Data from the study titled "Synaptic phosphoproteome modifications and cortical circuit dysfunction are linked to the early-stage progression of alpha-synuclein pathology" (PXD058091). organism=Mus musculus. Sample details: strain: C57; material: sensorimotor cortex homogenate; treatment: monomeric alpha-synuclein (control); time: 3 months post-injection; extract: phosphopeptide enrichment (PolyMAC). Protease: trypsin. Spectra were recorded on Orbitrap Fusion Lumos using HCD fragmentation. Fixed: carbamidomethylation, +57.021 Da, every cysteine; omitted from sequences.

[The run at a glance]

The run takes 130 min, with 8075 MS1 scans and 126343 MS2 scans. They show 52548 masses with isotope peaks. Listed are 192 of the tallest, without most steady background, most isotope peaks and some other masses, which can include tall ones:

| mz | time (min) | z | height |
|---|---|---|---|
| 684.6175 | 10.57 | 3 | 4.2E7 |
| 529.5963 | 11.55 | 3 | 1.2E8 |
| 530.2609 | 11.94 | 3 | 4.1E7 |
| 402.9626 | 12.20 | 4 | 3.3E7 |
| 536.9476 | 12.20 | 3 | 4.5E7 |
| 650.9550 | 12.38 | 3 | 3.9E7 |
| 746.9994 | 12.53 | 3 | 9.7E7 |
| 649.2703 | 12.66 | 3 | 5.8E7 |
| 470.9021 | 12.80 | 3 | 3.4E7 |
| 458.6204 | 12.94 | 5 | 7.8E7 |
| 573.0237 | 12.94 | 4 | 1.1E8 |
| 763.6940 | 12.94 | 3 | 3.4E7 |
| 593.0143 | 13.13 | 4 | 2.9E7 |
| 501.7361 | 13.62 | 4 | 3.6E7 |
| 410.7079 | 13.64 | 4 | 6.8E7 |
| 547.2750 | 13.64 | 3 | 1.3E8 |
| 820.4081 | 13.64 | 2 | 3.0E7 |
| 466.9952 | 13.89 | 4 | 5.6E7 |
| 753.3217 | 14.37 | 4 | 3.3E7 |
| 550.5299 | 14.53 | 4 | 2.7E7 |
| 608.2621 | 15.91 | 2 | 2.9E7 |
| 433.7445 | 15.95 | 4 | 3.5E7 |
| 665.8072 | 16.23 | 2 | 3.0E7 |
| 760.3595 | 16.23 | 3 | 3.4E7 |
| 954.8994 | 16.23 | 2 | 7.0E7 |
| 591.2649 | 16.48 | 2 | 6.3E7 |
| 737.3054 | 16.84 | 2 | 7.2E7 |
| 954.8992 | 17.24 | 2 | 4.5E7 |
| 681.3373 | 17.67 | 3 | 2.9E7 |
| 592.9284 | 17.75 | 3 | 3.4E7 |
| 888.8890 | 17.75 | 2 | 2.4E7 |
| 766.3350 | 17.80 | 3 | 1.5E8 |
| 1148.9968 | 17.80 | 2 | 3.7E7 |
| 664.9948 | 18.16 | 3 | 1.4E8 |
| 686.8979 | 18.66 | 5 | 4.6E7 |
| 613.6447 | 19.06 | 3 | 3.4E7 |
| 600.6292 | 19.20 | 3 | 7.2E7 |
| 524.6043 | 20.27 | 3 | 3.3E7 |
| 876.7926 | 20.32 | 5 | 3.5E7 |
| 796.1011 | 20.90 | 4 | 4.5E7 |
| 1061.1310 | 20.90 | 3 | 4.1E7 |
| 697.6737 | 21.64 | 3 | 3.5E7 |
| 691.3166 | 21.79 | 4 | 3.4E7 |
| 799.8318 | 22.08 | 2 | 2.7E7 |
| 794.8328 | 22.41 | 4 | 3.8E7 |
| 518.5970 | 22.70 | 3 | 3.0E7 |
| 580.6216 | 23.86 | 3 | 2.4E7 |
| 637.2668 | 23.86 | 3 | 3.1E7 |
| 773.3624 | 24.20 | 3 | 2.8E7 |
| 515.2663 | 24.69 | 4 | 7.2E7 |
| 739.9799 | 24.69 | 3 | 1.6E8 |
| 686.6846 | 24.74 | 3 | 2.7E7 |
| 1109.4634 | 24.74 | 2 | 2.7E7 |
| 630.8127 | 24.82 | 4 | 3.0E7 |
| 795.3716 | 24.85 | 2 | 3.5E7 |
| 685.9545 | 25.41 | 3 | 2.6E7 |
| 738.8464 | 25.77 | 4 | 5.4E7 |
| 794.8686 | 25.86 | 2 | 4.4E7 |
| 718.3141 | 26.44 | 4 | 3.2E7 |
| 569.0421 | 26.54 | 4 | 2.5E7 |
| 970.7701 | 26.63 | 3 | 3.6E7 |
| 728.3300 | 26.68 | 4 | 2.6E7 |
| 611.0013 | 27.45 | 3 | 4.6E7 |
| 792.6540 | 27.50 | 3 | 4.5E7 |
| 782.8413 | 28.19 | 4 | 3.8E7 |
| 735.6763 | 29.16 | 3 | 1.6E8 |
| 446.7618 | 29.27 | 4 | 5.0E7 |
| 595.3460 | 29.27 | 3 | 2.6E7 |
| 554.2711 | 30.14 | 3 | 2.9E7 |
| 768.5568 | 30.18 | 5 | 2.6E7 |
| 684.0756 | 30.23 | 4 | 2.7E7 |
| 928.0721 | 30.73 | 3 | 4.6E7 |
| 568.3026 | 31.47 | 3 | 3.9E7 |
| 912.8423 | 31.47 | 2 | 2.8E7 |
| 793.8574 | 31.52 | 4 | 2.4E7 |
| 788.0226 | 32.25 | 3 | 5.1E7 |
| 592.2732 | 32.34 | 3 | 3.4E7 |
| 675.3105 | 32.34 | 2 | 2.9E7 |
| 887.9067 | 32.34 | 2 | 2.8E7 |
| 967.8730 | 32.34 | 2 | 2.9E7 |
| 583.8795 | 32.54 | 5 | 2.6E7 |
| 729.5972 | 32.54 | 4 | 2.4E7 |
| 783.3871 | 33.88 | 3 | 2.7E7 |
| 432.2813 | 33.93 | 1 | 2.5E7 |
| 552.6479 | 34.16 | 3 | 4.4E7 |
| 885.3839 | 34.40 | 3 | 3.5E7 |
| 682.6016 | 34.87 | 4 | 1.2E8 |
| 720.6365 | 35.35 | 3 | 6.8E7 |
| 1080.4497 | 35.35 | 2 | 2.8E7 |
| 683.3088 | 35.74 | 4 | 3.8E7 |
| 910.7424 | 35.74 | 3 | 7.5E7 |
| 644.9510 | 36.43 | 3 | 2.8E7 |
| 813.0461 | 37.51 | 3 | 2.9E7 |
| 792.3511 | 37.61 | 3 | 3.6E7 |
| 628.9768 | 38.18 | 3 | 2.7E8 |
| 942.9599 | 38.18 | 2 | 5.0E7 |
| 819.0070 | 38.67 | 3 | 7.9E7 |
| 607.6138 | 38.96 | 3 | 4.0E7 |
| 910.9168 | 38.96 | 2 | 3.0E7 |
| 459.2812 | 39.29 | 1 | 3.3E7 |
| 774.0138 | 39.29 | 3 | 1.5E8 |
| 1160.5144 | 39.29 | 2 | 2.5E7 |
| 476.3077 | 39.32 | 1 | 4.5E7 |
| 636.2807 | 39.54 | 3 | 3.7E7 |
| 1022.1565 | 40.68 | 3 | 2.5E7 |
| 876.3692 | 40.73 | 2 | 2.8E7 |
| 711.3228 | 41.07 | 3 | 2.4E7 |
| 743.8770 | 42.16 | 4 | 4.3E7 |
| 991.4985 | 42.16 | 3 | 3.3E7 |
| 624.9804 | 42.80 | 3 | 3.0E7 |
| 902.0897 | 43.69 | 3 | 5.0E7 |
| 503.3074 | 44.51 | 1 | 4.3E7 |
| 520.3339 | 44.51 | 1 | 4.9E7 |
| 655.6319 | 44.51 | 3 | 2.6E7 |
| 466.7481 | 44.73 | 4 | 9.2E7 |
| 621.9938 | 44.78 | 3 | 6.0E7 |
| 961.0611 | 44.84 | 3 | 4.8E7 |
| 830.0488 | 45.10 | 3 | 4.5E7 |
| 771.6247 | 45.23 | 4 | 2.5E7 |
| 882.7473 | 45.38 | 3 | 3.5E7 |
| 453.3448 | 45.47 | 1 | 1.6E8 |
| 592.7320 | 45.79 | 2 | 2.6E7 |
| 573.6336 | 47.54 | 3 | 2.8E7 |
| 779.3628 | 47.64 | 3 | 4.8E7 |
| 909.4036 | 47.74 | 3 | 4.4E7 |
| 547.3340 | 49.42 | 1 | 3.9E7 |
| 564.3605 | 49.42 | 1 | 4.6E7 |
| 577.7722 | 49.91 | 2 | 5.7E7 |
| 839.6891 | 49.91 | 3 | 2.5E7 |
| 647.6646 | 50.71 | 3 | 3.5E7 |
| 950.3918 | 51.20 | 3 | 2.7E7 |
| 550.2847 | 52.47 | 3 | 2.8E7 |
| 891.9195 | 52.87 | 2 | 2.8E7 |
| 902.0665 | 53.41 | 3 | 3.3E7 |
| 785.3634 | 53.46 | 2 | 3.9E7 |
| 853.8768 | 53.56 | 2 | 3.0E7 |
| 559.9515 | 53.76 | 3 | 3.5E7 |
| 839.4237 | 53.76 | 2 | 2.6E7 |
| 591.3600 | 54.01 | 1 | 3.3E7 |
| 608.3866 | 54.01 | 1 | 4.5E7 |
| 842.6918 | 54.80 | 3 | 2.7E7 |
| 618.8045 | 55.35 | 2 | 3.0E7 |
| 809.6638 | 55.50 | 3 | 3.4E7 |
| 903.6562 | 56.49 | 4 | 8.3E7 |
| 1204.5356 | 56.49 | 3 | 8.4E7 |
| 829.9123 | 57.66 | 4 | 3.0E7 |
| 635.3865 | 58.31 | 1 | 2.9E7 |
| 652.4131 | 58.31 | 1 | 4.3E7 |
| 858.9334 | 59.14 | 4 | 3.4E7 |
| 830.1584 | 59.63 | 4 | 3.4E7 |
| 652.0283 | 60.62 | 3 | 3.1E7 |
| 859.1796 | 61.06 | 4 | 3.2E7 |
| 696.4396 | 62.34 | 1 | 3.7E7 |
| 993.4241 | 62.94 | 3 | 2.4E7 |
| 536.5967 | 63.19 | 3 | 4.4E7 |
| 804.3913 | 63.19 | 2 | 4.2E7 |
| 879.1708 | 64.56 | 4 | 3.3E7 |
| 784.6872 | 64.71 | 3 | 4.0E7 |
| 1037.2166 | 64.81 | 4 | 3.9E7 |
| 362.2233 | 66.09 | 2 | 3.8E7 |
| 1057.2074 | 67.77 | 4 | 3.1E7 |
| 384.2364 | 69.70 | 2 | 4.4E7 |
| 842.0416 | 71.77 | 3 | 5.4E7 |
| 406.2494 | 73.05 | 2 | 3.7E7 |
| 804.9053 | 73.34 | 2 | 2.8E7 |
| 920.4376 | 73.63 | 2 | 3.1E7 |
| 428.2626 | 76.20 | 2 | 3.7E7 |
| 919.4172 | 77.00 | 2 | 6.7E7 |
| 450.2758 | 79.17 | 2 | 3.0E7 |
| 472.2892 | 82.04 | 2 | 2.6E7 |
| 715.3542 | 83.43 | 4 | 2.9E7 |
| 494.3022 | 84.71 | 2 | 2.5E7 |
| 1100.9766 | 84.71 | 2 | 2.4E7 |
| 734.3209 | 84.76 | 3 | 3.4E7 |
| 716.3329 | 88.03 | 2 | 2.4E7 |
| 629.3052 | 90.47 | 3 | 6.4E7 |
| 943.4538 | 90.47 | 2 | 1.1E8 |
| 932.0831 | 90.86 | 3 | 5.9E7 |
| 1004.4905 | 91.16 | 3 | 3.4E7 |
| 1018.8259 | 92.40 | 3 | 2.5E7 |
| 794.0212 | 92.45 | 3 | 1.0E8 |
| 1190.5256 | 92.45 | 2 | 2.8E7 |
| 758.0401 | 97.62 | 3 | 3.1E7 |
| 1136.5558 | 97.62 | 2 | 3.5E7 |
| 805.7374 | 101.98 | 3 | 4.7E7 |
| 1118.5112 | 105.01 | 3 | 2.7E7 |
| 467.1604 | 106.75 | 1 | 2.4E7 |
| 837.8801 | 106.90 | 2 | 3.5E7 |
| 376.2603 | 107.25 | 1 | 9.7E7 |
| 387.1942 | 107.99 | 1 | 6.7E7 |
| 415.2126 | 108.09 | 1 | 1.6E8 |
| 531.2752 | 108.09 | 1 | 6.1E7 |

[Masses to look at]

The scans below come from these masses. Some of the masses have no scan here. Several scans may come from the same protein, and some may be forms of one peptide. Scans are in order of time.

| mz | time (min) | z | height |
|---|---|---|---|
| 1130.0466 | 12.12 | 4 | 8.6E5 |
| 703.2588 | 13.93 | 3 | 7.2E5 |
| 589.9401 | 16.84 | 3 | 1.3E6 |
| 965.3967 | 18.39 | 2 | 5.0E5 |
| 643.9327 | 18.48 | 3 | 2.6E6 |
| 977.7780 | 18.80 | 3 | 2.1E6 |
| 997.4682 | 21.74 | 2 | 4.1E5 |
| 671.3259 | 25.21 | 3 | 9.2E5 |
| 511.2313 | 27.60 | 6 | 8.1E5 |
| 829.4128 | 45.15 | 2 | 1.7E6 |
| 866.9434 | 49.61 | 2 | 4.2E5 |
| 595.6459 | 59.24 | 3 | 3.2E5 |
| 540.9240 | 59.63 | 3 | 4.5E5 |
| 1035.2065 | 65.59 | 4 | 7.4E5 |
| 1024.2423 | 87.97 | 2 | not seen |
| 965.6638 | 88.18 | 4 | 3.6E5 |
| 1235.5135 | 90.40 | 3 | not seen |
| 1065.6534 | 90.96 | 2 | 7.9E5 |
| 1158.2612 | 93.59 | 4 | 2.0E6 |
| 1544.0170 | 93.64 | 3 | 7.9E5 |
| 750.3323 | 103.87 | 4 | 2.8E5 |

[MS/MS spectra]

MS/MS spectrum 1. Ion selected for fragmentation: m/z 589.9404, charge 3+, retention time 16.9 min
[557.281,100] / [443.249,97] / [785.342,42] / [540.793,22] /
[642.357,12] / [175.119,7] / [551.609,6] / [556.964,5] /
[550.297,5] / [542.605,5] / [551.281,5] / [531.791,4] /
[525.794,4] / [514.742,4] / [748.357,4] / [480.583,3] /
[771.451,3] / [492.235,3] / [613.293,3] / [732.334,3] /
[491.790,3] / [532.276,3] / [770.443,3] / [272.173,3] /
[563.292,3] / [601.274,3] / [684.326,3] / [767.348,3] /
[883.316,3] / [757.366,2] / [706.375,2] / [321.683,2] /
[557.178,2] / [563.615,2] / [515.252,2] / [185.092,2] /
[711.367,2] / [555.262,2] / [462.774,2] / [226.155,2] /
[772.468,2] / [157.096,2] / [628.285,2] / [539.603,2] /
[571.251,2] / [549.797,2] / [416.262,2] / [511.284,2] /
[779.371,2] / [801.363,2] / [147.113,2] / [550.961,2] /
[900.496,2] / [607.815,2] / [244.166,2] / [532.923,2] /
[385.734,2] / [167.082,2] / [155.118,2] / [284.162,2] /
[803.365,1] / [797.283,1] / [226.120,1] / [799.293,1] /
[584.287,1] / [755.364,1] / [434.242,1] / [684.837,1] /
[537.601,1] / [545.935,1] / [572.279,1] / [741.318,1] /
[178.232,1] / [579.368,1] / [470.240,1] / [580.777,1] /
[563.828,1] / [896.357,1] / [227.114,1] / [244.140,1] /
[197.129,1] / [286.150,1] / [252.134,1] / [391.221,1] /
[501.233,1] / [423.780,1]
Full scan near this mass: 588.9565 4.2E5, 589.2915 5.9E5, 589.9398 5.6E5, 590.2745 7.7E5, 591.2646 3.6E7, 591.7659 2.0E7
Peak annotations: 175.119 (y1); 244.140 (int. SR); 286.150 (y2-NH3); 321.683 (y5++); 391.221 (y6-NH3++); 416.262 (y3); 434.242 (y7-H2O++); 443.249 (y7++); 514.742 (b9-H3PO4++); 550.297 (y9++); 557.281 (parent-H3PO4+++); 571.251 (b5-H3PO4); 607.815 (y10++); 642.357 (y5); 684.326 (b12-H3PO4++); 748.357 (b13-H3PO4++); 785.342 (b7-H3PO4); 883.316 (b7)
Peptide call: T[Phospho]ESRDVDSRPEIQR - more likely than not; else TES[Phospho]RDVDSRPEIQR - less likely
Protein: CKLF-like MARVEL transmembrane domain-containing protein 4 (Cmtm4, Q8CJ61)

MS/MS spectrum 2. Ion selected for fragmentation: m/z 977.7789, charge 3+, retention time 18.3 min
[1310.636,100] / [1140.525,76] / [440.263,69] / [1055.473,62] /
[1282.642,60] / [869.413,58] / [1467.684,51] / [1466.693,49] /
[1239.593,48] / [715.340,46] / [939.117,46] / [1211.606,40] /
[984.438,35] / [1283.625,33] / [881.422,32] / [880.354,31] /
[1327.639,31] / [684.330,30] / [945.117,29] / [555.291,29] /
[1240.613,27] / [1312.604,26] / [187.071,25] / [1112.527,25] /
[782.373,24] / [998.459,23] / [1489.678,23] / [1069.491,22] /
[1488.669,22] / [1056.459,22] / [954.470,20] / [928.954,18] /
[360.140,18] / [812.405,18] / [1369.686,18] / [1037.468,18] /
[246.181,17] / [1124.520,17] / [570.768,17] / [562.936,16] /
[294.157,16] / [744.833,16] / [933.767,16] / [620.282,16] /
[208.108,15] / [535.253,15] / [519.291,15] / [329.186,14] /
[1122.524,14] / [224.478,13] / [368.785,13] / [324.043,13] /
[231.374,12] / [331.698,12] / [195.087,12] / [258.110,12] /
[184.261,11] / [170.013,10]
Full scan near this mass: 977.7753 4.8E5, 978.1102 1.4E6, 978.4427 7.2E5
Peak annotations: none
Peptide call: not identified

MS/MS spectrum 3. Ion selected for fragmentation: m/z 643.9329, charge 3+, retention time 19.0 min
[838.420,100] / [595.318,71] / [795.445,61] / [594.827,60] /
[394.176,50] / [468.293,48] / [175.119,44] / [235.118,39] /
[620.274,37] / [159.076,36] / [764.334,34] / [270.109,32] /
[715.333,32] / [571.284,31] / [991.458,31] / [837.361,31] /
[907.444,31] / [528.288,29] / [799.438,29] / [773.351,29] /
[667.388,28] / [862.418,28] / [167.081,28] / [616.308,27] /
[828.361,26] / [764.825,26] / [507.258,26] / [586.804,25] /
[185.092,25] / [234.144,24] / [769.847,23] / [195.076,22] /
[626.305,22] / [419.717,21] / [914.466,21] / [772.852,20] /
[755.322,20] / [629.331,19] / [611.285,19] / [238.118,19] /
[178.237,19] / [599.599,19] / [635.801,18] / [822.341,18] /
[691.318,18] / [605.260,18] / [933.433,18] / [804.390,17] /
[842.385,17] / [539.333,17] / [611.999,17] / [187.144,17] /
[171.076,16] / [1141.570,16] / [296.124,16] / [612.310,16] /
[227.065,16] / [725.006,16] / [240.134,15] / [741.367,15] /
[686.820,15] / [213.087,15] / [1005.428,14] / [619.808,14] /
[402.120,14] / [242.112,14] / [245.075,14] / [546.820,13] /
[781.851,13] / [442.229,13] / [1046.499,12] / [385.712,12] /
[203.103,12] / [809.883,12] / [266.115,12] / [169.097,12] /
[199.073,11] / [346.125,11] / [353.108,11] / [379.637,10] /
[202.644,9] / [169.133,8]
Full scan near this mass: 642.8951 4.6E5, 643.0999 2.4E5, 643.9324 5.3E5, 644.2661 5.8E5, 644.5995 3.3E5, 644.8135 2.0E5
Peak annotations: 159.076 (b2); 234.144 (y2); 242.112 (int. GSP); 270.109 (b3-H2O); 346.125 (int. TED); 394.176 (y3); 402.120 (int. PHS[Phospho]); 419.717 (y7++); 507.258 (y4); 571.284 (y10-H3PO4++); 620.274 (y10++); 626.305 (y5-H2O); 686.820 (y13-H3PO4++); 715.333 (y14-H3PO4++); 741.367 (y6); 755.322 (y14-H2O++); 764.334 (y14++); 772.852 (y15-H3PO4++); 773.351 (y15-H3PO4++ isotope); 837.361 (y16-H3PO4++); 838.420 (y7); 907.444 (y8-H3PO4); 1005.428 (y8); 1141.570 (y10-H3PO4)
Peptide call: GTEDGSGSPHS[Phospho]PPHLCSK - almost certain
Protein: Serine/threonine-protein kinase WNK1 (Wnk1, P83741)

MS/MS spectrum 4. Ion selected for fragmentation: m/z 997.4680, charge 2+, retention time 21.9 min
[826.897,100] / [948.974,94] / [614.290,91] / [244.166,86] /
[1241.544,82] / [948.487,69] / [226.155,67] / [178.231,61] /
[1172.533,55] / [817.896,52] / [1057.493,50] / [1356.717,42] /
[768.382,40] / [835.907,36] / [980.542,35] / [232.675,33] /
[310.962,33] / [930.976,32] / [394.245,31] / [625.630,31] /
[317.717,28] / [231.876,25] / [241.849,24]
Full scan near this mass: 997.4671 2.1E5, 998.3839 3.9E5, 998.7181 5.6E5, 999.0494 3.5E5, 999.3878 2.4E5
Peak annotations: 226.155 (y2-H2O); 244.166 (y2); 614.290 (b6); 826.897 (b16-H3PO4++); 948.487 (parent-H3PO4++); 1057.493 (b10); 1172.533 (b11); 1241.544 (b12-H3PO4)
Peptide call: RSPSADQSLDDS[Phospho]PSKVPK - more likely than not; else RSPSADQSLDDSPS[Phospho]KVPK - less likely
Protein: Potassium voltage-gated channel subfamily KQT member 2 (Kcnq2, Q9Z351)

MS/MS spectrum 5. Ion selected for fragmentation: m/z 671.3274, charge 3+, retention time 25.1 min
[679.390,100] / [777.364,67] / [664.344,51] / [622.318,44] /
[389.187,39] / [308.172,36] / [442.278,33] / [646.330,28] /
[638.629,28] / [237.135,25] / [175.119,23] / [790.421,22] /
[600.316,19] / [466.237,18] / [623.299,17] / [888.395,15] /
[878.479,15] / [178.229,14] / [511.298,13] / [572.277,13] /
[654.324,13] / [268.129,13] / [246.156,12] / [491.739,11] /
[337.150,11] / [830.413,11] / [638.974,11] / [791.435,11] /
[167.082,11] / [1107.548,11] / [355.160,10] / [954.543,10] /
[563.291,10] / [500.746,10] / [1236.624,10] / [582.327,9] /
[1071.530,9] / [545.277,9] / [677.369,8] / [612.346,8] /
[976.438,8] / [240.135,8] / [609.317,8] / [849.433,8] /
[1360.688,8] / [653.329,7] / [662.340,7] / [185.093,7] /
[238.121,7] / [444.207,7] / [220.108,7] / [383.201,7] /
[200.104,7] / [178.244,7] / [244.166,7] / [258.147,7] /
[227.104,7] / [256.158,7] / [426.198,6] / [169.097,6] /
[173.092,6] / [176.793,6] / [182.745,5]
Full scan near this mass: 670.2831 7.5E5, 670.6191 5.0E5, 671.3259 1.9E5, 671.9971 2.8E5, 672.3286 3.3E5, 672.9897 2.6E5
Peak annotations: 167.082 (int. PS-H2O); 169.097 (int. AP); 173.092 (int. AT); 175.119 (y1); 185.093 (int. PS); 200.104 (int. AQ); 237.135 (b2); 246.156 (y2); 308.172 (b3); 389.187 (y7++); 442.278 (y4); 444.207 (y8-H2O++); 466.237 (b10-H2O++); 511.298 (y5-H3PO4); 545.277 (b6-H2O); 563.291 (b6); 646.330 (b7-H2O); 664.344 (b7); 679.390 (y7-H3PO4); 777.364 (y7); 830.413 (b9-H2O); 878.479 (y9-H3PO4); 888.395 (y8-NH3); 1107.548 (b12)
Peptide call: VHAPSATPSTSAQPAS[Phospho]PVAR - almost certain
Protein: SH2 domain-containing protein 3C (Sh2d3c, Q9QZS8)

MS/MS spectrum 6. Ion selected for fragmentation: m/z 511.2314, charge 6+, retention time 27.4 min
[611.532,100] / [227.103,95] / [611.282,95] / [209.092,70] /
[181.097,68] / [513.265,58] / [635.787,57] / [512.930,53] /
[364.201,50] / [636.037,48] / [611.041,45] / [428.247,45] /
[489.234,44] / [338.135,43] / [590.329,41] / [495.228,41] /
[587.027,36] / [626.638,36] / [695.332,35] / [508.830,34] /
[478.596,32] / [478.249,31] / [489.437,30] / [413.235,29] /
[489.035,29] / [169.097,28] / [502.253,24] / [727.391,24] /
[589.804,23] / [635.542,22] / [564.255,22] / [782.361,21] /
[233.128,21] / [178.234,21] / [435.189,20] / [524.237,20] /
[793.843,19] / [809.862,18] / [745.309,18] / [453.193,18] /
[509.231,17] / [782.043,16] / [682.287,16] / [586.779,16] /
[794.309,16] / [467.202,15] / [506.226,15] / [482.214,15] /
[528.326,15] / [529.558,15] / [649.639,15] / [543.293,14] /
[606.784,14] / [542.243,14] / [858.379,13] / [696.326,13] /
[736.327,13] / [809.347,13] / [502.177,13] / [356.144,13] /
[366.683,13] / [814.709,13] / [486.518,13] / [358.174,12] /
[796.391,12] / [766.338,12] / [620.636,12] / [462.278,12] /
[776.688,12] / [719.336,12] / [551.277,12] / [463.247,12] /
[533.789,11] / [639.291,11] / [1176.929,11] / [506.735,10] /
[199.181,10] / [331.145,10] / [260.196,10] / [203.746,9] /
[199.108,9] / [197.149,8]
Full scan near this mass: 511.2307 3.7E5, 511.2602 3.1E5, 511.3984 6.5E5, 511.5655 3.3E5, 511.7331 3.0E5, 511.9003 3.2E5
Peak annotations: 199.108 (a2); 209.092 (b2-H2O); 227.103 (b2); 260.196 (y2); 331.145 (int. GCI); 338.135 (b3-H2O); 356.144 (b3); 358.174 (int. PPY); 364.201 (y6++); 428.247 (y7++); 435.189 (b4-H2O); 453.193 (b4); 506.226 (b5-H2O); 512.930 (y13+++); 513.265 (y13+++ isotope); 524.237 (b5); 551.277 (y14+++); 589.804 (y10++); 590.329 (y5); 626.638 (y16+++); 727.391 (y6); 766.338 (parent++++); 814.709 (y20+++)
Peptide call: EPEPAPPYHS[Phospho]PEDSRDHADKHGCIIK - more likely than not; else EPEPAPPYHSPEDS[Phospho]RDHADKHGCIIK - less likely
Protein: Potassium voltage-gated channel subfamily KQT member 2 (Kcnq2, Q9Z351)

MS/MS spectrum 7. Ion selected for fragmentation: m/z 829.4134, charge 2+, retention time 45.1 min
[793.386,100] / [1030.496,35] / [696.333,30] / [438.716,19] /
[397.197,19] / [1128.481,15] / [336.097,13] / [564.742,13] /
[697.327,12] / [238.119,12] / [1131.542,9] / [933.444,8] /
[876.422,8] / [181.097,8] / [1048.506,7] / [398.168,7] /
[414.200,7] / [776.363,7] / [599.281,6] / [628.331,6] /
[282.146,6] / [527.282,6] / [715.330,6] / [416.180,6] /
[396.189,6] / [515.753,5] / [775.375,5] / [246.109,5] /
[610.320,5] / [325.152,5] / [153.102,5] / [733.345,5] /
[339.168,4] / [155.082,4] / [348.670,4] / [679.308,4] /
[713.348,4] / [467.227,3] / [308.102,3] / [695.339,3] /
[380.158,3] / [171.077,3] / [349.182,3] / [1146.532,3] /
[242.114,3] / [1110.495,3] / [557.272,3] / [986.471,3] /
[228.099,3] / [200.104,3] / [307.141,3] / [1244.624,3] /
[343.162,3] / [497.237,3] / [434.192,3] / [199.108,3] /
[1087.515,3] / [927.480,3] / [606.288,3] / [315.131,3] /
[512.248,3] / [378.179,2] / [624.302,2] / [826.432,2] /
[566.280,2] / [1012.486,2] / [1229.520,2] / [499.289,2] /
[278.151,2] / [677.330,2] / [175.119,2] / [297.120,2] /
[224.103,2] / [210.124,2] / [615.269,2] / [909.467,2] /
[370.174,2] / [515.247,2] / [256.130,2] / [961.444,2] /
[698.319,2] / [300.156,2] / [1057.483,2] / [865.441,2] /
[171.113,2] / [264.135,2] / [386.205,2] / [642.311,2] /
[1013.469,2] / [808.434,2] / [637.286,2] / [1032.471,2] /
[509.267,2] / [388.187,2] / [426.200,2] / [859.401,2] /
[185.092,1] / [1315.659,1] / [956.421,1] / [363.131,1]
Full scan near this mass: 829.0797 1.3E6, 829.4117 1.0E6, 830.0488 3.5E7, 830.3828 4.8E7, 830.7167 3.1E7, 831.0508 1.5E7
Peak annotations: none
Peptide call: not identified

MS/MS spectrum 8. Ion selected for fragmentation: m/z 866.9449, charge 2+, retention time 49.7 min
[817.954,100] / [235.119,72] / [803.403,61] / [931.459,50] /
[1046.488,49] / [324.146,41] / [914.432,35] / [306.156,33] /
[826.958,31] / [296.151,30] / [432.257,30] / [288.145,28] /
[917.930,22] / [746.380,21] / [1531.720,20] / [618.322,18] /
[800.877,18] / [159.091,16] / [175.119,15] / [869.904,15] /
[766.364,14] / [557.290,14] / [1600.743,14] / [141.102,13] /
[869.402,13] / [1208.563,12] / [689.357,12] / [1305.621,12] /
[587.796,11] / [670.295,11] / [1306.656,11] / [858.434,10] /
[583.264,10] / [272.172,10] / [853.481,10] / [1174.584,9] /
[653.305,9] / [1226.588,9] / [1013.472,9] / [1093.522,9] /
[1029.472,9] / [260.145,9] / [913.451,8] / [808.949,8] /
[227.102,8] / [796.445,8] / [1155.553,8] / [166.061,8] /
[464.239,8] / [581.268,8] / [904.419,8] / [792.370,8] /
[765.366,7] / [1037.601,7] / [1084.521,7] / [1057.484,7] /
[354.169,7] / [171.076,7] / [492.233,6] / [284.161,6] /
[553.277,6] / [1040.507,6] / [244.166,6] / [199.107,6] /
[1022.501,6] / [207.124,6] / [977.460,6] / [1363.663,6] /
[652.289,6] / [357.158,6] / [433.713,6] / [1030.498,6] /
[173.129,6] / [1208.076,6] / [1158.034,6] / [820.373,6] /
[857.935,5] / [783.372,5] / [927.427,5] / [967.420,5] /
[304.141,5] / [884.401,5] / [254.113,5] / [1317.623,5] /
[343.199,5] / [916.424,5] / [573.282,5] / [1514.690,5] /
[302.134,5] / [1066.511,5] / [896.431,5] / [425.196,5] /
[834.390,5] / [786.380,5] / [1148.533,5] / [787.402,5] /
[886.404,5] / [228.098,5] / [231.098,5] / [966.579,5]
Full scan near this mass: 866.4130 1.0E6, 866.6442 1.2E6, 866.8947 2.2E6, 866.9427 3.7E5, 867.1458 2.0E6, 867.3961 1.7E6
Peak annotations: 175.119 (y1); 272.172 (y2); 817.954 (parent-H3PO4++); 853.481 (y9); 857.935 (parent-H2O++); 858.434 (parent-NH3++); 966.579 (y10); 1037.601 (y11)
Peptide call: ATRS[Phospho]AEALGPGALVSPR - more likely than not; else AT[Phospho]RSAEALGPGALVSPR - less likely
Protein: Rho GTPase-activating protein 23 (Arhgap23, Q69ZH9)

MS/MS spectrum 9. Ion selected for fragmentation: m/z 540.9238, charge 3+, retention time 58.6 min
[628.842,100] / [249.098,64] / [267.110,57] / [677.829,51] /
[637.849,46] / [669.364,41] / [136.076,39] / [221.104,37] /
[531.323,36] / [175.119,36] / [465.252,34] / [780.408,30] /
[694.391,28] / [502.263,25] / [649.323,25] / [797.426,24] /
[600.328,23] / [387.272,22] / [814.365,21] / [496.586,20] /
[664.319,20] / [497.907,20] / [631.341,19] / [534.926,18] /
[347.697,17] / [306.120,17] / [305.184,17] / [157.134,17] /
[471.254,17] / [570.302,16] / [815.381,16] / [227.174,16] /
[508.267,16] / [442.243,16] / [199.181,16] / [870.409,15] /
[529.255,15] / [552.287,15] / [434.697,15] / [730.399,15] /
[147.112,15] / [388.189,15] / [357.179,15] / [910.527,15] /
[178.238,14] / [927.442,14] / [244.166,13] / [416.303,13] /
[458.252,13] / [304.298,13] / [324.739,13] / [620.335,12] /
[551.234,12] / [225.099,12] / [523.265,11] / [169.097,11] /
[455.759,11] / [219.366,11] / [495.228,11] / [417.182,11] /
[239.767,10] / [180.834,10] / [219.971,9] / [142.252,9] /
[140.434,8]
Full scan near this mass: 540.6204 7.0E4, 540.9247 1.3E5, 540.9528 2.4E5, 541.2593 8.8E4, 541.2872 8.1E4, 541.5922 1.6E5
Peak annotations: 175.119 (y1); 249.098 (b2-H2O); 267.110 (b2); 306.120 (b3-H2O); 387.272 (y3); 458.252 (int. GPFR); 497.907 (y12+++); 508.267 (parent-H3PO4+++); 534.926 (parent-H2O+++); 551.234 (b9-H2O++); 600.328 (y10-H3PO4++); 628.842 (y11-H3PO4++); 631.341 (y5); 649.323 (y10++); 677.829 (y11++); 730.399 (y6)
Peptide call: EHGPFRS[Phospho]VEDLVR - almost certain
Protein: Endonuclease/exonuclease/phosphatase family domain-containing protein 1 (Eepd1, Q3TGW2)

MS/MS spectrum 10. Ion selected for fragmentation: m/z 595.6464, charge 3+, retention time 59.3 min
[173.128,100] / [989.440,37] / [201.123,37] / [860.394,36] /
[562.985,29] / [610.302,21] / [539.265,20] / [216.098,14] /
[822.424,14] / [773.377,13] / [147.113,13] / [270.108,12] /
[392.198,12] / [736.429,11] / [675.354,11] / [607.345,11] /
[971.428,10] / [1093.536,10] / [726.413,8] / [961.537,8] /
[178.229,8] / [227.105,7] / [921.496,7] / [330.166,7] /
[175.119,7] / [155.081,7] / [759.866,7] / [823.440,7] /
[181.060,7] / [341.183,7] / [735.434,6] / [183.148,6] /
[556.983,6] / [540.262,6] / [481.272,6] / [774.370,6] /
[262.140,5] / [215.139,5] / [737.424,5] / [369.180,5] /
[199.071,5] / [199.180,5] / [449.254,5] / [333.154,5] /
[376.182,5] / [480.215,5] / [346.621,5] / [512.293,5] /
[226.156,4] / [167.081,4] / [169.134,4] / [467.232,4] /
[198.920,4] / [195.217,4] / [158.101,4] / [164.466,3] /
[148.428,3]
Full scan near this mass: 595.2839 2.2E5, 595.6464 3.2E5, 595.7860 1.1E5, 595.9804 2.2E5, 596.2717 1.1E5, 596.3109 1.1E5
Peak annotations: 147.113 (y1); 199.071 (b2-NH3); 216.098 (b2); 262.140 (y2); 481.272 (y8++); 562.985 (parent-H3PO4+++); 607.345 (y5); 726.413 (b7-H3PO4); 735.434 (y6); 736.429 (y13-H3PO4++); 961.537 (y8)
Peptide call: SQSLKS[Phospho]IPEKFVVDK - about even; else SQS[Phospho]LKSIPEKFVVDK - less likely
Protein: Volume-regulated anion channel subunit LRRC8C (Lrrc8c, Q8R502)

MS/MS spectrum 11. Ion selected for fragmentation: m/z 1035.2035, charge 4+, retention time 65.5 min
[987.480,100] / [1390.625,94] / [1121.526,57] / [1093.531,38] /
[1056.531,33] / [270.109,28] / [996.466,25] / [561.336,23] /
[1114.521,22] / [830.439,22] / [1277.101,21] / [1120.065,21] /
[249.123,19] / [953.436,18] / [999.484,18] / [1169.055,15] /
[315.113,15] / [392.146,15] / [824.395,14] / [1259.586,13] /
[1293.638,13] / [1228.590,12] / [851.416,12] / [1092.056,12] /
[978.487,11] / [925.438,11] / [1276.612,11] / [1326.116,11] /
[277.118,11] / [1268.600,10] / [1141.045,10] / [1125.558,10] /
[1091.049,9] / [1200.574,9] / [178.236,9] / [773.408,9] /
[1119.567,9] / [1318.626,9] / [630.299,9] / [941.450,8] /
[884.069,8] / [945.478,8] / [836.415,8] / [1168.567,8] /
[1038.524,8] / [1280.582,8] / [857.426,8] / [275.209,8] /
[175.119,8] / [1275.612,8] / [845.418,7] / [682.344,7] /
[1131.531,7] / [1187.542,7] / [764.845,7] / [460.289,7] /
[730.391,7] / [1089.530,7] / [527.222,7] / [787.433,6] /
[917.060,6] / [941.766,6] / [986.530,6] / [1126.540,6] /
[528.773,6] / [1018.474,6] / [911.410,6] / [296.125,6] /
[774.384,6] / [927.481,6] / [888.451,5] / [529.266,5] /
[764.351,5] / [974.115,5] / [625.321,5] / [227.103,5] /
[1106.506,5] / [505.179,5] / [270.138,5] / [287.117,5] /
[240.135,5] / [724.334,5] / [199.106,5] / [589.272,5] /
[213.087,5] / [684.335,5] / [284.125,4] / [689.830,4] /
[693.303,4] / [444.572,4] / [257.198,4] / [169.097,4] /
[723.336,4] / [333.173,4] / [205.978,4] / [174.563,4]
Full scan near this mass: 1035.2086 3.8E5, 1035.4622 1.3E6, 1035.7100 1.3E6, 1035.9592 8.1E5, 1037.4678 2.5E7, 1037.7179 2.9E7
Peak annotations: 249.123 (a2); 257.198 (y2-H2O); 270.109 (int. PGD); 275.209 (y2); 277.118 (b2); 284.125 (int. GPE); 315.113 (int. PGC); 392.146 (b3); 460.289 (y4); 528.773 (y10++); 561.336 (y5); 764.351 (b14-NH3++); 773.408 (y7); 824.395 (b6); 830.439 (y8); 925.438 (a7); 953.436 (b7); 1038.524 (y10-H2O); 1056.531 (y10); 1093.531 (a9); 1121.526 (b9); 1125.558 (y11-H3PO4); 1168.567 (y22-H3PO4++); 1200.574 (b10-H2O); 1275.612 (b11); 1276.612 (b11 isotope); 1293.638 (y13-H3PO4); 1390.625 (b12)
Peptide call: FEDYLREPAPGDPGCGPEELRPPS[Phospho]PAS[Phospho]PEGPDTGQKK - highly likely
Protein: Oxidation resistance protein 1 (Oxr1, E9Q0A7)

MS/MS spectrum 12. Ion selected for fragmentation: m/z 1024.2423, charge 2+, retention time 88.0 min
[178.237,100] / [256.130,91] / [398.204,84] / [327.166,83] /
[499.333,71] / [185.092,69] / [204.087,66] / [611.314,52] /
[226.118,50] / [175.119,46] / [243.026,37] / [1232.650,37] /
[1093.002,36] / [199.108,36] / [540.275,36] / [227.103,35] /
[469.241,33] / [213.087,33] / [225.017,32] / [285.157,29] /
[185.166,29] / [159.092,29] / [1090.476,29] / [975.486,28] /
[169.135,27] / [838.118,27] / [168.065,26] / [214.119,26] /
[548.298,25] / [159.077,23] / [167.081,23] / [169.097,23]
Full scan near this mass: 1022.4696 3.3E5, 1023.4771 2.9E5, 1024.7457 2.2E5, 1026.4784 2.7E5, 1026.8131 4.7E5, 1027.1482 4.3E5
Peak annotations: none
Peptide call: unidentified

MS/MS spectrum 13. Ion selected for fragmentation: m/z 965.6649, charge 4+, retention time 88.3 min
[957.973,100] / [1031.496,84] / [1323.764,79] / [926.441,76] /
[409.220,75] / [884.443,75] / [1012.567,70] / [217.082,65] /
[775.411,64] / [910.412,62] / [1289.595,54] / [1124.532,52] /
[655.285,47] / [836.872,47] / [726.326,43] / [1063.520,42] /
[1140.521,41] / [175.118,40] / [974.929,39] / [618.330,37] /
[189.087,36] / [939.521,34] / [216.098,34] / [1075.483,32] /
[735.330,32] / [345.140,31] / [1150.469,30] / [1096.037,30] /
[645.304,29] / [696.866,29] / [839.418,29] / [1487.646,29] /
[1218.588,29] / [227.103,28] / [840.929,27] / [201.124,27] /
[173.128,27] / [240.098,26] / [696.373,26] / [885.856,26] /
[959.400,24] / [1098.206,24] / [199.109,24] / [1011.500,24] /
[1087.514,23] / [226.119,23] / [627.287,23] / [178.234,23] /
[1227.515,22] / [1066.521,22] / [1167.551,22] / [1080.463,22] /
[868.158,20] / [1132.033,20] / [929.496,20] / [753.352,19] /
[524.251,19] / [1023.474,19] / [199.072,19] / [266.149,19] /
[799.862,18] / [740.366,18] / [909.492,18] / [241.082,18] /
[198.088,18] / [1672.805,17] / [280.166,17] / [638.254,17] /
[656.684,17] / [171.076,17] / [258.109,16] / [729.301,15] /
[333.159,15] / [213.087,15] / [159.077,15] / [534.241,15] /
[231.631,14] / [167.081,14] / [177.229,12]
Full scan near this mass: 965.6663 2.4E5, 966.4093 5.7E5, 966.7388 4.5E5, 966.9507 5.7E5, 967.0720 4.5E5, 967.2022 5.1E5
Peak annotations: 159.077 (b2); 175.118 (y1); 618.330 (y11++); 696.373 (y13++); 775.411 (y15++); 840.929 (y16++); 884.443 (y17++); 909.492 (y8); 957.973 (y18++)
Peptide call: SAFKLDS[Phospho]DS[Phospho]DEEDAQFFSMASGVPQTPAPEPSRR - about even; else S[Phospho]AFKLDSDS[Phospho]DEEDAQFFSMASGVPQTPAPEPSRR - less likely; else S[Phospho]AFKLDS[Phospho]DSDEEDAQFFSMASGVPQTPAPEPSRR - less likely
Protein: Autophagy-related protein 2 homolog A (Atg2a, Q6P4T0)

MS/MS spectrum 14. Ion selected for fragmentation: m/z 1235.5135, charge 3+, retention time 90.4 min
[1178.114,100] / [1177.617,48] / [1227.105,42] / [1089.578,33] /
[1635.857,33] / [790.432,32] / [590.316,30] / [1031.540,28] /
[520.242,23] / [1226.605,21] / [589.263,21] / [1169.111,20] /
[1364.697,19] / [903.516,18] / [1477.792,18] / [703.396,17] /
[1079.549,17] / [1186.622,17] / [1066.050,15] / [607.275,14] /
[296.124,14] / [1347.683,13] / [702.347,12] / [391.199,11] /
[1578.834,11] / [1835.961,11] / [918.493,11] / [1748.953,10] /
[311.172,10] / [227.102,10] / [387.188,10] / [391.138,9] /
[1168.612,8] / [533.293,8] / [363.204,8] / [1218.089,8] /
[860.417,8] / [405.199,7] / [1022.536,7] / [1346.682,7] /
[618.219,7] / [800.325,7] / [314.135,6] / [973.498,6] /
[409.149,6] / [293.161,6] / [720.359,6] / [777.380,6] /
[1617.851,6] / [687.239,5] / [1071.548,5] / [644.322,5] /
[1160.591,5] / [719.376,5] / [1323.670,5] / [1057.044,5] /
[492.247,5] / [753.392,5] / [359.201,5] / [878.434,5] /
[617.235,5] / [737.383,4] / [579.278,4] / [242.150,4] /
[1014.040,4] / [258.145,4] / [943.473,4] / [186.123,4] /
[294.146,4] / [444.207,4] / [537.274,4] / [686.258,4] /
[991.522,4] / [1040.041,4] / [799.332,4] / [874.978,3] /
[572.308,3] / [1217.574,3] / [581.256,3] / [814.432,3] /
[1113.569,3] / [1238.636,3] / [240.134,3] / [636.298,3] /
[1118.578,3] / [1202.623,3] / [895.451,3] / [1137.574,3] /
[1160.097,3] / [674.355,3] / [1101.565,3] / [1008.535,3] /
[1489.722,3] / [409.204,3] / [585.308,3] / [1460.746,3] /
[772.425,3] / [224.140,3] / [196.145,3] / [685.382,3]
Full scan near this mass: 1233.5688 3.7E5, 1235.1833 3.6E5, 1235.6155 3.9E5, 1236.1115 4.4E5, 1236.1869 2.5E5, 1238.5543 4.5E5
Peak annotations: 359.201 (y3); 585.308 (y5); 589.263 (b11-H3PO4++); 753.392 (y7); 1079.549 (y10); 1160.591 (y11-H2O)
Peptide call: S[Phospho]AFKLDSDSDEEDAQFFSMAS[Phospho]GVPQTPAPEPSR as its M+1 isotope - less likely; else S[Phospho]AFKLDSDSDEEDAQFFS[Phospho]MASGVPQTPAPEPSR as its M+1 isotope - less likely
Protein: Autophagy-related protein 2 homolog A (Atg2a, Q6P4T0), if the peptide is right

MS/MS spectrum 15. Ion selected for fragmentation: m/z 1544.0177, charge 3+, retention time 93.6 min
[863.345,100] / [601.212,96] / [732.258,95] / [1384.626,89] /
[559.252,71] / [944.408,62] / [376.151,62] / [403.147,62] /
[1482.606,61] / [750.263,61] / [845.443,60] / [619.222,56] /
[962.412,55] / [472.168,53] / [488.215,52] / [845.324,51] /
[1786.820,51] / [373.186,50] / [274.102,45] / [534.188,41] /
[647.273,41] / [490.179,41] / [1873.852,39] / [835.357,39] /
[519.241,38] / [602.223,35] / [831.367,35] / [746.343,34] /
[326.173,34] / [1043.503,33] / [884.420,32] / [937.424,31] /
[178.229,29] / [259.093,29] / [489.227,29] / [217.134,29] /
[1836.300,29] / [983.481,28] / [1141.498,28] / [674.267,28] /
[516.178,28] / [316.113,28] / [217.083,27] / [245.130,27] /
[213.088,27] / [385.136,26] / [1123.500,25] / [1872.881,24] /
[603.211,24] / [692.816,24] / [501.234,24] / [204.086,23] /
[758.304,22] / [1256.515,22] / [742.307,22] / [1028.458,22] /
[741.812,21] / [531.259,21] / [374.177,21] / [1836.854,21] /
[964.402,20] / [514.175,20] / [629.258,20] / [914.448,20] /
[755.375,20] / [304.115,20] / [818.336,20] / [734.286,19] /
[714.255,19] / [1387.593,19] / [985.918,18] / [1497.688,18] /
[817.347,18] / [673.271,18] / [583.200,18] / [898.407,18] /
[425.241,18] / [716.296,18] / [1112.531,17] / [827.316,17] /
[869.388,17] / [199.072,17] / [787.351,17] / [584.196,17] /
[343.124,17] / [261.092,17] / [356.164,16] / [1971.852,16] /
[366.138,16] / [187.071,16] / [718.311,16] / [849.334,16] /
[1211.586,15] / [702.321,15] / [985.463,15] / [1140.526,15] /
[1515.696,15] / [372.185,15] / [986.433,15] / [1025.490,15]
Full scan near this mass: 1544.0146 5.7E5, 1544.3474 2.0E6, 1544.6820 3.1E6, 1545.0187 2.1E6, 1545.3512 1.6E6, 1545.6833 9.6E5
Peak annotations: 187.071 (int. GE); 199.072 (b2-H2O); 213.088 (int. PD); 217.083 (b2); 217.134 (int. PF-CO); 245.130 (int. PF); 259.093 (int. EE); 261.092 (int. EM); 274.102 (int. ESG); 304.115 (b3); 316.113 (int. GEE); 326.173 (int. PVE); 343.124 (b4-H2O); 356.164 (int. EML-H2O); 372.185 (y3-H2O); 373.186 (int. PFQ); 374.177 (int. EML); 376.151 (int. PDY); 403.147 (int. ESGE); 425.241 (int. PVEV); 472.168 (b5-H2O); 488.215 (int. PFQD); 490.179 (b5); 501.234 (y4-H2O); 519.241 (y4); 559.252 (int. PFQDA); 601.212 (b6-H2O); 619.222 (b6); 692.816 (y12-H3PO4++); 732.258 (b7-H2O); 741.812 (y12++); 742.307 (y12++ isotope); 750.263 (b7); 835.357 (a8); 845.324 (b8-H2O); 845.443 (y7); 863.345 (b8); 914.448 (y8-H3PO4); 944.408 (b9-H2O); 962.412 (b9); 985.918 (y16++); 1043.503 (y9-H3PO4); 1256.515 (y10); 1384.626 (y12-H3PO4); 1482.606 (y12); 1872.881 (y16-H3PO4)
Peptide call: SESGEEMLVPFQDAPVEVEENTELPDYLPEDES[Phospho]PTKEQDK - highly likely
Protein: Armadillo repeat-containing protein 1 (Armc1, Q9D7A8)

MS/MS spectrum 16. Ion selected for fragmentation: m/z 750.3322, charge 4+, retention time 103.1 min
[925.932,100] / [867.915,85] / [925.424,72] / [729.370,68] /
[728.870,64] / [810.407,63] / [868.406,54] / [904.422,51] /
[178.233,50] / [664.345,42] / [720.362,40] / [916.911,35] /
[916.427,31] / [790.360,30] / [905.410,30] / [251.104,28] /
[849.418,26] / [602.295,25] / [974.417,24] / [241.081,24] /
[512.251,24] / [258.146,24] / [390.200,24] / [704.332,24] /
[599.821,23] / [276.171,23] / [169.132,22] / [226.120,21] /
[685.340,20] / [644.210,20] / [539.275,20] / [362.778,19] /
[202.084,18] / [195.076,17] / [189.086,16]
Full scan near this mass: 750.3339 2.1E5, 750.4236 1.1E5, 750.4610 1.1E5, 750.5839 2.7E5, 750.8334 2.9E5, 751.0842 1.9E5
Peak annotations: 189.086 (int. TS); 202.084 (int. SN); 258.146 (y2-H2O); 276.171 (b2); 390.200 (y3); 599.821 (y10-H3PO4++); 602.295 (b6); 664.345 (y11-H3PO4++); 685.340 (b7-H2O); 704.332 (y11-H2O++); 728.870 (y12-H3PO4++); 729.370 (y12-H3PO4++ isotope); 790.360 (b8); 810.407 (y13-H3PO4++); 867.915 (y14-H3PO4++); 904.422 (b9); 916.911 (y14++); 925.424 (y15-H3PO4++); 925.932 (y15-H3PO4++ isotope); 974.417 (y15++)
Peptide call: FKGPGDTSNFDDYEEEEIRVS[Phospho]INEK - highly likely
Protein: cAMP-dependent protein kinase catalytic subunit alpha (Prkaca, P05132)

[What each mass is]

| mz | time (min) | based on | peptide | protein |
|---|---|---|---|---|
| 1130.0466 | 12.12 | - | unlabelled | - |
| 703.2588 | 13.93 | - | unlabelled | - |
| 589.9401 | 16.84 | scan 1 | T[Phospho]ESRDVDSRPEIQR (site uncertain) | Cmtm4 |
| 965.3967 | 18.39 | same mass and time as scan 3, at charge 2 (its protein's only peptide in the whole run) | GTEDGSGSPHS[Phospho]PPHLCSK | Wnk1 (rests on one peptide) |
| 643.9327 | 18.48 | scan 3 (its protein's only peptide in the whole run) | GTEDGSGSPHS[Phospho]PPHLCSK | Wnk1 (rests on one peptide) |
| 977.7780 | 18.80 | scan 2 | unlabelled | - |
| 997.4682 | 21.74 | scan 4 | RSPSADQSLDDS[Phospho]PSKVPK (site uncertain) | Kcnq2 |
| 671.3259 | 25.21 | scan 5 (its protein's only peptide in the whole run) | VHAPSATPSTSAQPAS[Phospho]PVAR | Sh2d3c (rests on one peptide) |
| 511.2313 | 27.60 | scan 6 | EPEPAPPYHS[Phospho]PEDSRDHADKHGCIIK (site uncertain) | Kcnq2 |
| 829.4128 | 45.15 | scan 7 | unlabelled | - |
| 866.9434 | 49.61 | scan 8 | ATRS[Phospho]AEALGPGALVSPR (site uncertain) | Arhgap23 |
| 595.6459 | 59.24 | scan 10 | SQSLKS[Phospho]IPEKFVVDK (site uncertain) | Lrrc8c |
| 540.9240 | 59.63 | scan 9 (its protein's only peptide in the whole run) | EHGPFRS[Phospho]VEDLVR | Eepd1 (rests on one peptide) |
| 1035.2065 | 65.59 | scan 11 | FEDYLREPAPGDPGCGPEELRPPS[Phospho]PAS[Phospho]PEGPDTGQKK | Oxr1 |
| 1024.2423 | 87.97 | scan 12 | unlabelled | - |
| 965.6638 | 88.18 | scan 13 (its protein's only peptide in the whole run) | SAFKLDS[Phospho]DS[Phospho]DEEDAQFFSMASGVPQTPAPEPSRR (site uncertain) | Atg2a (rests on one peptide) |
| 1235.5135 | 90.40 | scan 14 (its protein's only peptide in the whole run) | S[Phospho]AFKLDSDSDEEDAQFFSMAS[Phospho]GVPQTPAPEPSR as its M+1 isotope (only a guess) | Atg2a, if the peptide is right (rests on one peptide) |
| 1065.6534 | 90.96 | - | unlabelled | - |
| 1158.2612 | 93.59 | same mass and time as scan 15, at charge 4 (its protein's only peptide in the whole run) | SESGEEMLVPFQDAPVEVEENTELPDYLPEDES[Phospho]PTKEQDK | Armc1 (rests on one peptide) |
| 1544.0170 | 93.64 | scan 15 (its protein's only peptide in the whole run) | SESGEEMLVPFQDAPVEVEENTELPDYLPEDES[Phospho]PTKEQDK | Armc1 (rests on one peptide) |
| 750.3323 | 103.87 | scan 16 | FKGPGDTSNFDDYEEEEIRVS[Phospho]INEK | Prkaca |

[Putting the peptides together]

- Scans 4 and 6: 2 peptides of Potassium voltage-gated channel subfamily KQT member 2 (Kcnq2, Q9Z351). These scans cover residues 437-454 and 672-697 of its 759 residues.